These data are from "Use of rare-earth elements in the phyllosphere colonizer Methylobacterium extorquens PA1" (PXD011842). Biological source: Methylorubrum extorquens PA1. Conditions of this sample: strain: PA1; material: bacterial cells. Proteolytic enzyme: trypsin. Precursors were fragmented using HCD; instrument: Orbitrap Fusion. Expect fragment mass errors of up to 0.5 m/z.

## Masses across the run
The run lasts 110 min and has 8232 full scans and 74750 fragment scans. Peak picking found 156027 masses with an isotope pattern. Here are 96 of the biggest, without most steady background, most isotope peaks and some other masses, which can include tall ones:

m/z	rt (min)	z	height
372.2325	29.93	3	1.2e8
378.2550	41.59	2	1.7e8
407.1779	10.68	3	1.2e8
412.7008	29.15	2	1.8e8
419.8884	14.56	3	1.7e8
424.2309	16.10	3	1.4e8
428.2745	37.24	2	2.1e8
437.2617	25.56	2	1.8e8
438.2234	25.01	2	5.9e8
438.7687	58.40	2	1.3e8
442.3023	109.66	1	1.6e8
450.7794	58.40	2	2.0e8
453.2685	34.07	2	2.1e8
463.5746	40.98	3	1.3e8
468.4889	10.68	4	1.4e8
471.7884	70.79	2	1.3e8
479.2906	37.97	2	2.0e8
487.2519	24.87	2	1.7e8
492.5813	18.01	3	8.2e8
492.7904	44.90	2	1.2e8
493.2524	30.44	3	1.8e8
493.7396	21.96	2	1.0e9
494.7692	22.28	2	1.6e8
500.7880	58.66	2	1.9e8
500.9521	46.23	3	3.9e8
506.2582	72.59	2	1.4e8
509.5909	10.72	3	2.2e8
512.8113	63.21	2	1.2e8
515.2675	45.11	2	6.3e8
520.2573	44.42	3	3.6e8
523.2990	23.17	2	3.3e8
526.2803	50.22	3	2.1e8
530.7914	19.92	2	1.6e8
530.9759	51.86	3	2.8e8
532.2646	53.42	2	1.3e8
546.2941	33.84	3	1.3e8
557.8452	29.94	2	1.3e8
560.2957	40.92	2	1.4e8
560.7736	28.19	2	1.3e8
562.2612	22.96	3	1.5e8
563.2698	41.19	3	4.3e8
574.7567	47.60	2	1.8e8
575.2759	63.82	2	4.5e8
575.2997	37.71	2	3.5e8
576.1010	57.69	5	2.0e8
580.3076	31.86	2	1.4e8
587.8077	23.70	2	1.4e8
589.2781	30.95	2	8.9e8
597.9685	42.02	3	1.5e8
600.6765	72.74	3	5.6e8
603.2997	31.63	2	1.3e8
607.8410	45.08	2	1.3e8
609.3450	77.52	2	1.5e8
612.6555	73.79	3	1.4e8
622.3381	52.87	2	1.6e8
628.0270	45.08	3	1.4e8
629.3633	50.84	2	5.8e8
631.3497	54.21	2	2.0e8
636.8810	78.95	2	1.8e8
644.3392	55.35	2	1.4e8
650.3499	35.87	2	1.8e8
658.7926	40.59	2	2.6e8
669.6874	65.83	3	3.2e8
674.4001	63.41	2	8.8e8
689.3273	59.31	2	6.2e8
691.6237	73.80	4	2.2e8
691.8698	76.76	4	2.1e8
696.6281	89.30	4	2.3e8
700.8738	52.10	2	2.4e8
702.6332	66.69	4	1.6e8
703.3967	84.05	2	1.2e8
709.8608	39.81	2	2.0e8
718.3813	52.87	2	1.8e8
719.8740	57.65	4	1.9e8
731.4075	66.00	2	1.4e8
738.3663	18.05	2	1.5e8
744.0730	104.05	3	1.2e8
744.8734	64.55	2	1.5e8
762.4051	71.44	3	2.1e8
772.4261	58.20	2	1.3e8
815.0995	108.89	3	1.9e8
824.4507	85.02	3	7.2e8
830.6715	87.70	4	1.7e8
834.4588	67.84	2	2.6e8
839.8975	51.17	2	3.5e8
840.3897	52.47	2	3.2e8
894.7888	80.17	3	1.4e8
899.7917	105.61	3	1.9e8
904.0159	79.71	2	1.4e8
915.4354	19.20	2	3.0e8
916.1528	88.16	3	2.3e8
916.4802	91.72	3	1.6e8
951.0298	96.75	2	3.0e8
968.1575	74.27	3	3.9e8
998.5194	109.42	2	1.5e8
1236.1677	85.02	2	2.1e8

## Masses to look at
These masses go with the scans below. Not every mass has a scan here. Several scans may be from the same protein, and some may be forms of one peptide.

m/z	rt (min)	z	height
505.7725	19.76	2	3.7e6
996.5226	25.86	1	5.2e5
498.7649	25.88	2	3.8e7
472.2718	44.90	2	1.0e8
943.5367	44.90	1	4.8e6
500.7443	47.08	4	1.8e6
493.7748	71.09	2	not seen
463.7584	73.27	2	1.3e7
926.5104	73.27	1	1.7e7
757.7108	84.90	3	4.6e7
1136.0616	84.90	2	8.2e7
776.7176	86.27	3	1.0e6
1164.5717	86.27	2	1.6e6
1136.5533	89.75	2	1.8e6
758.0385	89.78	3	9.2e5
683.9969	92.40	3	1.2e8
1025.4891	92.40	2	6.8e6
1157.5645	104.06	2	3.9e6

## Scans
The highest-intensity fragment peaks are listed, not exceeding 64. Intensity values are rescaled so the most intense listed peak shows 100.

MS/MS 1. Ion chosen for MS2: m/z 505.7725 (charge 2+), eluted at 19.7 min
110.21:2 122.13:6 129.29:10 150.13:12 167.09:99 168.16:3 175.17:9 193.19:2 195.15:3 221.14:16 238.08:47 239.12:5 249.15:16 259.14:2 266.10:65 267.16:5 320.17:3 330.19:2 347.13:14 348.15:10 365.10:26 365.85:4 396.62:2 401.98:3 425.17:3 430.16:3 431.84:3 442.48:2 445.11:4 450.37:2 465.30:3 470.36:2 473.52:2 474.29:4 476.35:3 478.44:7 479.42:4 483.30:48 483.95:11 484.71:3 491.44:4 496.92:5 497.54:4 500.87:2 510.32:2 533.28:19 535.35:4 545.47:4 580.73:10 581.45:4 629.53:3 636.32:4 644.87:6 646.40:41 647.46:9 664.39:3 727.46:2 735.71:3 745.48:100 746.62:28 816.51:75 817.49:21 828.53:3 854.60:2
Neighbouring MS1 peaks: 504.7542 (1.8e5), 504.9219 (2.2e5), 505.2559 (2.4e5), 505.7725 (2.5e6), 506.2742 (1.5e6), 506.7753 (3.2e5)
Possible sequences:
1) [Carbamidomethyl]-HAVLGEATR [strong, 85%]
Protein: Serine--glyoxylate aminotransferase (KEC54_10185, A0AAX3WMZ9, Methylorubrum extorquens)
Peak annotations:
110.21  immonium H
167.09  a1
175.17  y1
195.15  b1
238.08  a2
249.15  b2-NH3
259.14  y2-NH3
266.10  b2
330.19  y3-NH3
347.13  b3-H2O or y3
365.10  b3
450.37  a4
476.35  y4
478.44  b4
533.28  y5
535.35  b5
646.40  y6
647.46  y6 M+1
664.39  b6
727.46  y7-H2O
745.48  y7
746.62  y7 M+1
816.51  y8
817.49  y8 M+1

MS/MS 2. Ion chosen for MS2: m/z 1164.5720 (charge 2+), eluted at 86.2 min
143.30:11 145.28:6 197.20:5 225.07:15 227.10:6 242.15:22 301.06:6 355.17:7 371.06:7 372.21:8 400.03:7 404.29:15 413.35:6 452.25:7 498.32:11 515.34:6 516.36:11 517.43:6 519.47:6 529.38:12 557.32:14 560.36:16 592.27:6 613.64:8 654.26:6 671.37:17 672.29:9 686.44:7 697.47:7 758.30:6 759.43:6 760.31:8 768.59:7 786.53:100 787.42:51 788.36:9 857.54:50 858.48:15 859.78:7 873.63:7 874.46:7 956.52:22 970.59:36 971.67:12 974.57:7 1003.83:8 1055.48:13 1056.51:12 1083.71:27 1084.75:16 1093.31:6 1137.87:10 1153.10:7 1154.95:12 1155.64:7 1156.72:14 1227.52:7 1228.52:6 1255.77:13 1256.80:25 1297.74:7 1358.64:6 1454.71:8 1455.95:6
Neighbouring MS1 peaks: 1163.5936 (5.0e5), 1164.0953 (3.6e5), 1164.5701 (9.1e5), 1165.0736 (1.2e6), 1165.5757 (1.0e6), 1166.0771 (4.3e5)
Possible sequences:
1) [Carbamidomethyl]-SPEWNSDTVTAILAPEGVDAAK [moderate, 75%]
Protein: Serine--glyoxylate aminotransferase (KEC54_10185, A0AAX3WMZ9, Methylorubrum extorquens), if the peptide is right
Peak annotations:
145.28  b1
242.15  b2
404.29  y4
529.38  a4
557.32  b4
560.36  y6
654.26  b5-NH3
671.37  b5
672.29  b5 M+1
758.30  b6
768.59  y8-H2O
786.53  y8
787.42  y8 M+1
857.54  y9
858.48  y9 M+1
956.52  b8-H2O
970.59  y10
971.67  y10 M+1
974.57  b8
1055.48  b9-H2O
1083.71  y11
1084.75  y11 M+1
1155.64  p-H2O^2
1227.52  b11-H2O
1255.77  y13
1358.64  b12
1454.71  b13-NH3

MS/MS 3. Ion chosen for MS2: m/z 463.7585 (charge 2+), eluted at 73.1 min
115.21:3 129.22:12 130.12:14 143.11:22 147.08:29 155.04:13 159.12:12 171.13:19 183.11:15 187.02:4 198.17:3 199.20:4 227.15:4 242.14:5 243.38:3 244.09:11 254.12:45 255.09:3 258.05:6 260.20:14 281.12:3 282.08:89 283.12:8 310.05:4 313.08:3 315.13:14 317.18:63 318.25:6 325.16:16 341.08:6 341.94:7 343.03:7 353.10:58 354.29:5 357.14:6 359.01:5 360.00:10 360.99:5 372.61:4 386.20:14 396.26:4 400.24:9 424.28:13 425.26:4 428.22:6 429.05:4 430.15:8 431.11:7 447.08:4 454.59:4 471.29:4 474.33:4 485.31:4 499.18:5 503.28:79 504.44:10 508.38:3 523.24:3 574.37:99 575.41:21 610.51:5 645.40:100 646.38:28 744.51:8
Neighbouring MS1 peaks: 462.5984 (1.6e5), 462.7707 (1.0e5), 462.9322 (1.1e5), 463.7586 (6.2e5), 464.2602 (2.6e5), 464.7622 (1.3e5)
Possible sequences:
1) [Gln->pyro-Glu]-QAVAAWGLK [very strong, 99%]
Protein: Serine--glyoxylate aminotransferase (KEC54_10185, A0AAX3WMZ9, Methylorubrum extorquens)
Peak annotations:
130.12  y1-NH3
147.08  y1
155.04  a2
159.12  immonium W
183.11  b2
242.14  y2-H2O
254.12  a3
260.20  y2
282.08  b3
317.18  y3
325.16  a4
353.10  b4
354.29  b4 M+1
396.26  a5
424.28  b5
425.26  b5 M+1
485.31  y4-H2O
503.28  y4
504.44  y4 M+1
574.37  y5
575.41  y5 M+1
645.40  y6
646.38  y6 M+1
744.51  y7

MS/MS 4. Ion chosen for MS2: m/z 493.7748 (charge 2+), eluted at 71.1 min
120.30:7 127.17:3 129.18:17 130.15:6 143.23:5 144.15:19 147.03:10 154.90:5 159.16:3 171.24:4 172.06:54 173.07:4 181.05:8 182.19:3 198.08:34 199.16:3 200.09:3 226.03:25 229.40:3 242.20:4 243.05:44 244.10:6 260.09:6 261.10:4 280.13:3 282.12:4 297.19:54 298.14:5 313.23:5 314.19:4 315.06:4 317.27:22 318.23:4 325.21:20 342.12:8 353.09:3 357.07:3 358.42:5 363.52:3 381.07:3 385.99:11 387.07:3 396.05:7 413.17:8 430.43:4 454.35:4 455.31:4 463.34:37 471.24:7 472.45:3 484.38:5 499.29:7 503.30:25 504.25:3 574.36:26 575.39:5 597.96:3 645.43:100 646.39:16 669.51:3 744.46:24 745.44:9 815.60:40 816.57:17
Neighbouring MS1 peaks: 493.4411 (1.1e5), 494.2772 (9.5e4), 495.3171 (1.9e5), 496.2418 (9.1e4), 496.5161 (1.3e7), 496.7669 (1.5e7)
Compared with scan 3, this peptide measures about 60.03 Da heavier. Recurring here: that scan's y1, y2, y3, y4, y5, y6 and y7. Moved by the same mass: that scan's b2 to 243.05, b3 to 342.12, b4 to 413.17, b5 to 484.38.
Possible sequences:
1) [Carbamyl]-QAVAAWGLK [strong, 90%]
Protein: Serine--glyoxylate aminotransferase (KEC54_10185, A0AAX3WMZ9, Methylorubrum extorquens)
Peak annotations:
129.18  y1-H2O
144.15  a1
147.03  y1
159.16  immonium W
172.06  b1
226.03  b2-NH3
242.20  y2-H2O
243.05  b2
260.09  y2
317.27  y3
325.21  b3-NH3
342.12  b3
413.17  b4
484.38  b5
503.30  y4
504.25  y4 M+1
574.36  y5
575.39  y5 M+1
645.43  y6
646.39  y6 M+1
744.46  y7
745.44  y7 M+1
815.60  y8
816.57  y8 M+1

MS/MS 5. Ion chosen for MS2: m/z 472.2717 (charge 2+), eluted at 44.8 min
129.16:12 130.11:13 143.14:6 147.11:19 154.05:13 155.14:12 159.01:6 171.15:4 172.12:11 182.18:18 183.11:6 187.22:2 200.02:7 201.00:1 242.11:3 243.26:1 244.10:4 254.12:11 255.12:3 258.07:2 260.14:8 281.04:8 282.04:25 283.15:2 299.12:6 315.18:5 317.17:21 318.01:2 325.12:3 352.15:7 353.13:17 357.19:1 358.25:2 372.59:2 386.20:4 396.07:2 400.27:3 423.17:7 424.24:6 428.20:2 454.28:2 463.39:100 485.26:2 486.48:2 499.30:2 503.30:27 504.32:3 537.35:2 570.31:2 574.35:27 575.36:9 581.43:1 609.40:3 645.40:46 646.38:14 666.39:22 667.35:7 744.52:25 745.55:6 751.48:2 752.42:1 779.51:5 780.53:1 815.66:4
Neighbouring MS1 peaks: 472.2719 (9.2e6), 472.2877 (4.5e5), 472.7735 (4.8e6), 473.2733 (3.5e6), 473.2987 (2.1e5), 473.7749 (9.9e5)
Compared with scan 3, this peptide measures about 17.03 Da heavier. The peaks in common include scan 3's y1, y2, y3, y4, y5, y6 and y7. Moved by the same mass: scan 3's b2 to 200.02.
Possible sequences:
1) QAVAAWGLK [very strong, 99%]
Protein: Serine--glyoxylate aminotransferase (KEC54_10185, A0AAX3WMZ9, Methylorubrum extorquens)
Peak annotations:
129.16  y1-H2O
130.11  y1-NH3
147.11  y1
159.01  immonium W
172.12  a2
182.18  b2-H2O
200.02  b2
242.11  y2-H2O
260.14  y2
282.04  b3-NH3
317.17  y3
352.15  b4-H2O
353.13  b4-NH3
423.17  b5-H2O
463.39  p-H2O^2
485.26  y4-H2O
503.30  y4
504.32  y4 M+1
574.35  y5
575.36  y5 M+1
609.40  b6-H2O
645.40  y6
646.38  y6 M+1
666.39  b7-H2O
744.52  y7
745.55  y7 M+1
779.51  b8-H2O
780.53  b8-H2O M+1

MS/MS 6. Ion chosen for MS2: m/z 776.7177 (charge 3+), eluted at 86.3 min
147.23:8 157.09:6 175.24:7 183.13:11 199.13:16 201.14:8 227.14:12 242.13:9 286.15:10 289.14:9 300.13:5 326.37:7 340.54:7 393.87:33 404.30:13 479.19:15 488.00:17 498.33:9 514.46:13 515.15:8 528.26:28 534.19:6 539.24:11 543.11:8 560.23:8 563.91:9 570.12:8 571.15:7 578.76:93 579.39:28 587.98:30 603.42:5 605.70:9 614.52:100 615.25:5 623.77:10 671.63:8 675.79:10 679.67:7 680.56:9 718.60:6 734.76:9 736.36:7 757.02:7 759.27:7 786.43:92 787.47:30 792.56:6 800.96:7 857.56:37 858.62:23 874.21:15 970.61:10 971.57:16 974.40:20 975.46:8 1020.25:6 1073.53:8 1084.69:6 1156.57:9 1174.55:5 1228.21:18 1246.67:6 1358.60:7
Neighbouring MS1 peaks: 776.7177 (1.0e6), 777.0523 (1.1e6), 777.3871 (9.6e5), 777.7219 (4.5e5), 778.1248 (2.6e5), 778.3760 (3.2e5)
Possible sequences:
1) [Carbamidomethyl]-SPEWNSDTVTAILAPEGVDAAK [weak, 50%]
Protein: Serine--glyoxylate aminotransferase (KEC54_10185, A0AAX3WMZ9, Methylorubrum extorquens), if the peptide is right
Peak annotations:
147.23  y1
201.14  y2-NH3
242.13  b2
289.14  y3
393.87  y8^2
404.30  y4
488.00  b8^2
539.24  b4-H2O
587.98  b10^2
614.52  b11-H2O^2
623.77  b11^2
736.36  b13^2
786.43  y8
787.47  y8 M+1
857.56  y9
858.62  y9 M+1
970.61  y10
974.40  b8
975.46  b8 M+1
1073.53  b9
1156.57  b10-H2O
1174.55  b10
1358.60  b12

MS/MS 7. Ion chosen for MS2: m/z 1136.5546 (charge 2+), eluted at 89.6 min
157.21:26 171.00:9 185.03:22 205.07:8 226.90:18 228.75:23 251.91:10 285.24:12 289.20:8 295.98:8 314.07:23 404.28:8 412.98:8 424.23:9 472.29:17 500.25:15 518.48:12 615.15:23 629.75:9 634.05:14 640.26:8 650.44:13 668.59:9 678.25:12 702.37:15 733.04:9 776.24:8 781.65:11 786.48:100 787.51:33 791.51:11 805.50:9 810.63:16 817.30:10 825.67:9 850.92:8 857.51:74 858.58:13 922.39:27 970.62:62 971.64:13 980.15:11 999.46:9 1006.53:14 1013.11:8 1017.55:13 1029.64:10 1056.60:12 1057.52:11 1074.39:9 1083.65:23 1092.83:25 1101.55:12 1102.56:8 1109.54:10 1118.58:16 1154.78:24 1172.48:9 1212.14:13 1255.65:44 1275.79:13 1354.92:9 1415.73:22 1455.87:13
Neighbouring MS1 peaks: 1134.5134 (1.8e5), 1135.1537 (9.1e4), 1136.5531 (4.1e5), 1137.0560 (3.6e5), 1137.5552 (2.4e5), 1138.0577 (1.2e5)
Possible sequences:
1) SPEWN[Deamidated]SDTVTAILAPEGVDAAK [very strong, 98%]
Protein: Serine--glyoxylate aminotransferase (KEC54_10185, A0AAX3WMZ9, Methylorubrum extorquens)
Peak annotations:
157.21  a2
185.03  b2
289.20  y3
295.98  b3-H2O
314.07  b3
404.28  y4
472.29  a4
500.25  b4
615.15  b5
678.25  y14^2
702.37  b6
786.48  y8
787.51  y8 M+1
817.30  b7
857.51  y9
858.58  y9 M+1
970.62  y10
971.64  y10 M+1
980.15  y19^2
999.46  b9-H2O
1017.55  b9
1083.65  y11
1101.55  b10-NH3
1102.56  b10-NH3 M+1
1118.58  b10
1154.78  y12
1172.48  b11-NH3
1255.65  y13
1354.92  y14
1415.73  b13
1455.87  y15

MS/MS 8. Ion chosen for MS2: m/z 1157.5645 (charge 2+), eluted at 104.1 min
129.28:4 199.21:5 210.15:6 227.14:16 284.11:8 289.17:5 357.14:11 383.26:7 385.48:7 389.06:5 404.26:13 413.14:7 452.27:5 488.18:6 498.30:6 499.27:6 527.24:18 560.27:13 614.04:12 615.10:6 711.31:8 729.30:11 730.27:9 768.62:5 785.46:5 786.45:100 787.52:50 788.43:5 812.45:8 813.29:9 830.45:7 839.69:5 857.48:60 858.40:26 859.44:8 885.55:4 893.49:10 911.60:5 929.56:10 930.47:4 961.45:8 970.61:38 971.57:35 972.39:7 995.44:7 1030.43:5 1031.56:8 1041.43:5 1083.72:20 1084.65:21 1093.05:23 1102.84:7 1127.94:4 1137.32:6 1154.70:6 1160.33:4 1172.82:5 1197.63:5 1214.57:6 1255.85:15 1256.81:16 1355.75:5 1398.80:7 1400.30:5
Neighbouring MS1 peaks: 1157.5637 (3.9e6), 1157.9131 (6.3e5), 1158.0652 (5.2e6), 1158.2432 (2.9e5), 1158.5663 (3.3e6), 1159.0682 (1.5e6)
Compared with scan 7, this peptide measures about 42.02 Da heavier. Shared peaks include that scan's y3, y4, y8, y9, y10, y11, y12 and y13.
Possible sequences:
1) [Carbamyl]-SPEWNSDTVTAILAPEGVDAAK [moderate, 80%]
Protein: Serine--glyoxylate aminotransferase (KEC54_10185, A0AAX3WMZ9, Methylorubrum extorquens), if the peptide is right
Peak annotations:
210.15  b2-H2O
289.17  y3
357.14  b3
404.26  y4
560.27  y6
786.45  y8
787.52  y8 M+1
857.48  y9
858.40  y9 M+1
970.61  y10
1031.56  a9
1041.43  b9-H2O
1083.72  y11
1154.70  y12
1214.57  b11-NH3
1255.85  y13

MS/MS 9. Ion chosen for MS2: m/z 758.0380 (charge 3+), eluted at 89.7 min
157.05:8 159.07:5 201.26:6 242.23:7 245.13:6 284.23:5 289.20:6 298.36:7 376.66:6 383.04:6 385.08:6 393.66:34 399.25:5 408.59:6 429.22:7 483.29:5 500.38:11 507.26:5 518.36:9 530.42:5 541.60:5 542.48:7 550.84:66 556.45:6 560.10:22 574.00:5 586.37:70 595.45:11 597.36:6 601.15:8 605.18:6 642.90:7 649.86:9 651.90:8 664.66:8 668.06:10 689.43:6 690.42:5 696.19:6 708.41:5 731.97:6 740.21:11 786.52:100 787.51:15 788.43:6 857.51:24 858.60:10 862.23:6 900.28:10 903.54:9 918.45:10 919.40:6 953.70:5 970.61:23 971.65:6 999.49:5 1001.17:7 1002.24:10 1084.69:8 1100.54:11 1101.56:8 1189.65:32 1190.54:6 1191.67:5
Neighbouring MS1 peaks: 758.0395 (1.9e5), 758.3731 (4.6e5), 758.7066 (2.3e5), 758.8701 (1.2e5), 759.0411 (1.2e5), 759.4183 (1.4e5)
The same neutral mass as scan 7, at another charge and at about the same time. Shared peaks include that scan's b4, y3, y8, y9 and y10.
Possible sequences:
1) SPEWN[Deamidated]SDTVTAILAPEGVDAAK [moderate, 80%]
Protein: Serine--glyoxylate aminotransferase (KEC54_10185, A0AAX3WMZ9, Methylorubrum extorquens), if the peptide is right
Peak annotations:
201.26  y2-NH3
289.20  y3
393.66  y8^2
500.38  b4
560.10  b10^2
586.37  b11-H2O^2
595.45  b11^2
597.36  b5-H2O
642.90  b12-H2O^2
651.90  b12^2
689.43  y7
708.41  b13^2
786.52  y8
787.51  y8 M+1
857.51  y9
858.60  y9 M+1
918.45  b8
919.40  b8 M+1
970.61  y10
971.65  y10 M+1
999.49  b9-H2O
1100.54  b10-H2O
1189.65  b11
1190.54  b11 M+1

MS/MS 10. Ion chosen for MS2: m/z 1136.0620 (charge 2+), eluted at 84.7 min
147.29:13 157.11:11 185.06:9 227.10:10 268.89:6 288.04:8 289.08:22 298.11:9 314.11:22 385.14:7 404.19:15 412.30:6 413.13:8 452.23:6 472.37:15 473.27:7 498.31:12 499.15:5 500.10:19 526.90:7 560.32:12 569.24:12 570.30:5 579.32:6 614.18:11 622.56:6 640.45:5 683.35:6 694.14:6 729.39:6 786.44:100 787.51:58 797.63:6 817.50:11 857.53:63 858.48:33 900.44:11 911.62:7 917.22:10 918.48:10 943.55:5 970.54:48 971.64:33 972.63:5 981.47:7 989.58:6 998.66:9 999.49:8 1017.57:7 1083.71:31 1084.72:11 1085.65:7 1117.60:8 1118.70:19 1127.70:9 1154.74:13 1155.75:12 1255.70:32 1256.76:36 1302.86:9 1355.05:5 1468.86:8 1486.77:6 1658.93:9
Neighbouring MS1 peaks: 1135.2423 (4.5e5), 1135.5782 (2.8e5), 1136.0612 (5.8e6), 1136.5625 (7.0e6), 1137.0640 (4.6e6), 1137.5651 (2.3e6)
Compared with scan 7, this peptide measures about 0.99 Da lighter. The peaks in common include that scan's y3, y4, y8, y9, y10, y11, y12 and y13.
Possible sequences:
1) SPEWNSDTVTAILAPEGVDAAK [very strong, 99%]
Protein: Serine--glyoxylate aminotransferase (KEC54_10185, A0AAX3WMZ9, Methylorubrum extorquens)
Peak annotations:
147.29  y1
157.11  a2
185.06  b2
289.08  y3
314.11  b3
404.19  y4
472.37  a4
500.10  b4
560.32  y6
614.18  b5
683.35  b6-H2O
786.44  y8
787.51  y8 M+1
857.53  y9
858.48  y9 M+1
900.44  b8-NH3
917.22  b8
970.54  y10
971.64  y10 M+1
998.66  b9-H2O
1083.71  y11
1084.72  y11 M+1
1117.60  b10
1154.74  y12
1155.75  y12 M+1
1255.70  y13
1468.86  b14-NH3

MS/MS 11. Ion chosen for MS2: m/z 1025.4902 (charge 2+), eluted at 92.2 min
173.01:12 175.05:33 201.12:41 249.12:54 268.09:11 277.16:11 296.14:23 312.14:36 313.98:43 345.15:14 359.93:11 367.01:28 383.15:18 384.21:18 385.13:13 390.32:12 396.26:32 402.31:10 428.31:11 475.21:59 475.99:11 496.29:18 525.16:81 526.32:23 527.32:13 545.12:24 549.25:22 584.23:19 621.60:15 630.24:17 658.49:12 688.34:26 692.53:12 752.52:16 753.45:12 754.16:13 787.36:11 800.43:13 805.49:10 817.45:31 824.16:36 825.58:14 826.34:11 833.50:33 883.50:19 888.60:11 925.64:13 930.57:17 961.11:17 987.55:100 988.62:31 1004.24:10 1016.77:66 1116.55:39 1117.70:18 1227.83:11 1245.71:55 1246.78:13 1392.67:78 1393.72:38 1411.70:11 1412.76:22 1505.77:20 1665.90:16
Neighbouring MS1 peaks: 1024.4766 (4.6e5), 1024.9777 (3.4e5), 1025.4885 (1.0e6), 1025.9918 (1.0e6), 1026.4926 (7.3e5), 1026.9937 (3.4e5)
Possible sequences:
1) EALAC[Carbamidomethyl]LFEEGLENVYHR [very strong, 99%]
Protein: Serine--glyoxylate aminotransferase (KEC54_10185, A0AAX3WMZ9, Methylorubrum extorquens)
Peak annotations:
173.01  a2
175.05  y1
201.12  b2
296.14  b3-H2O
312.14  y2
313.98  b3
475.21  y3
545.12  b5
630.24  a6
688.34  y5
787.36  b7-H2O
800.43  y6-NH3
805.49  b7
817.45  y6
833.50  y13^2
925.64  y15^2
930.57  y7
961.11  y16^2
987.55  y8
988.62  y8 M+1
1016.77  p-H2O^2
1116.55  y9
1117.70  y9 M+1
1245.71  y10
1246.78  y10 M+1
1392.67  y11
1393.72  y11 M+1
1505.77  y12
1665.90  y13

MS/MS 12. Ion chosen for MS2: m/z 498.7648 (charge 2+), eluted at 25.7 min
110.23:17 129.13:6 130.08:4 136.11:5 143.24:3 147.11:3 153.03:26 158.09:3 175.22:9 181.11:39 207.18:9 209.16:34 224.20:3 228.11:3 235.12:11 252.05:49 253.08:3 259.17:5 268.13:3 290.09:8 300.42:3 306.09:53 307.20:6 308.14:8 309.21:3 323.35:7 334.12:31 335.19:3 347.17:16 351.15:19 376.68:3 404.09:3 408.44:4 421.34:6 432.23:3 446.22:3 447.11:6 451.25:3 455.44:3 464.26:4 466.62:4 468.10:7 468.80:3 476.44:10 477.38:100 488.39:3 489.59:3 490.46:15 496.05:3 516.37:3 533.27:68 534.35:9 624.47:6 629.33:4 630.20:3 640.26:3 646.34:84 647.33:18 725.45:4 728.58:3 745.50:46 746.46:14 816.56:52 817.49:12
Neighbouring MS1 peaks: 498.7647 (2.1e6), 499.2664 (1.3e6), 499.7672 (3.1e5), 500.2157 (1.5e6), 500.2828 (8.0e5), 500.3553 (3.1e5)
Against scan 1, the neutral mass is about 14.02 Da lighter. Recurring here: scan 1's y1, y4, y5, y6, y7 and y8. Shifted by that mass: that scan's b1 to 181.11, b2 to 252.05, b3 to 351.15, b4 to 464.26.
Possible sequences:
1) [Carbamyl]-HAVLGEATR [strong, 85%]
Protein: Serine--glyoxylate aminotransferase (KEC54_10185, A0AAX3WMZ9, Methylorubrum extorquens)
Peak annotations:
110.23  immonium H
153.03  a1
158.09  y1-NH3
175.22  y1
181.11  b1
224.20  a2
235.12  b2-NH3
252.05  b2
259.17  y2-NH3
323.35  a3
347.17  y3
351.15  b3
446.22  b4-H2O
464.26  b4
476.44  y4
533.27  y5
534.35  y5 M+1
629.33  y6-NH3
646.34  y6
647.33  y6 M+1
745.50  y7
746.46  y7 M+1
816.56  y8
817.49  y8 M+1

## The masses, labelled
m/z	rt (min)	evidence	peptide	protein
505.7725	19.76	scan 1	[Carbamidomethyl]-HAVLGEATR	Serine--glyoxylate aminotransferase (A0AAX3WMZ9)
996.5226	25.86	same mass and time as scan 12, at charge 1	[Carbamyl]-HAVLGEATR	Serine--glyoxylate aminotransferase (A0AAX3WMZ9)
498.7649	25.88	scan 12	[Carbamyl]-HAVLGEATR	Serine--glyoxylate aminotransferase (A0AAX3WMZ9)
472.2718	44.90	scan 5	QAVAAWGLK	Serine--glyoxylate aminotransferase (A0AAX3WMZ9)
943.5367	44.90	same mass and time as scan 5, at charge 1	QAVAAWGLK	Serine--glyoxylate aminotransferase (A0AAX3WMZ9)
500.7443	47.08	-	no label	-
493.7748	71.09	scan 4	[Carbamyl]-QAVAAWGLK	Serine--glyoxylate aminotransferase (A0AAX3WMZ9)
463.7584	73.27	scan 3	[Gln->pyro-Glu]-QAVAAWGLK	Serine--glyoxylate aminotransferase (A0AAX3WMZ9)
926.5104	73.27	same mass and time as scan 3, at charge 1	[Gln->pyro-Glu]-QAVAAWGLK	Serine--glyoxylate aminotransferase (A0AAX3WMZ9)
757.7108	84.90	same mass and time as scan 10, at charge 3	SPEWNSDTVTAILAPEGVDAAK	Serine--glyoxylate aminotransferase (A0AAX3WMZ9)
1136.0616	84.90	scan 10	SPEWNSDTVTAILAPEGVDAAK	Serine--glyoxylate aminotransferase (A0AAX3WMZ9)
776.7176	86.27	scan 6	[Carbamidomethyl]-SPEWNSDTVTAILAPEGVDAAK (only a guess)	Serine--glyoxylate aminotransferase (A0AAX3WMZ9), if the peptide is right
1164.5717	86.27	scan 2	[Carbamidomethyl]-SPEWNSDTVTAILAPEGVDAAK (uncertain)	Serine--glyoxylate aminotransferase (A0AAX3WMZ9), if the peptide is right
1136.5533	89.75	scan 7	SPEWN[Deamidated]SDTVTAILAPEGVDAAK	Serine--glyoxylate aminotransferase (A0AAX3WMZ9)
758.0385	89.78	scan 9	SPEWN[Deamidated]SDTVTAILAPEGVDAAK (uncertain)	Serine--glyoxylate aminotransferase (A0AAX3WMZ9), if the peptide is right
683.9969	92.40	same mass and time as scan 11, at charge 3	EALAC[Carbamidomethyl]LFEEGLENVYHR	Serine--glyoxylate aminotransferase (A0AAX3WMZ9)
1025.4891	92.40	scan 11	EALAC[Carbamidomethyl]LFEEGLENVYHR	Serine--glyoxylate aminotransferase (A0AAX3WMZ9)
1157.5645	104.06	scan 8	[Carbamyl]-SPEWNSDTVTAILAPEGVDAAK (uncertain)	Serine--glyoxylate aminotransferase (A0AAX3WMZ9), if the peptide is right

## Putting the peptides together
- Scans 1, 3, 4, 5, 7, 10, 11 and 12: 4 peptides of Serine--glyoxylate aminotransferase (KEC54_10185, A0AAX3WMZ9, Methylorubrum extorquens). These scans cover residues 265-299 and 304-325 of its 402 residues. Scans 2, 6, 8 and 9 may belong here too.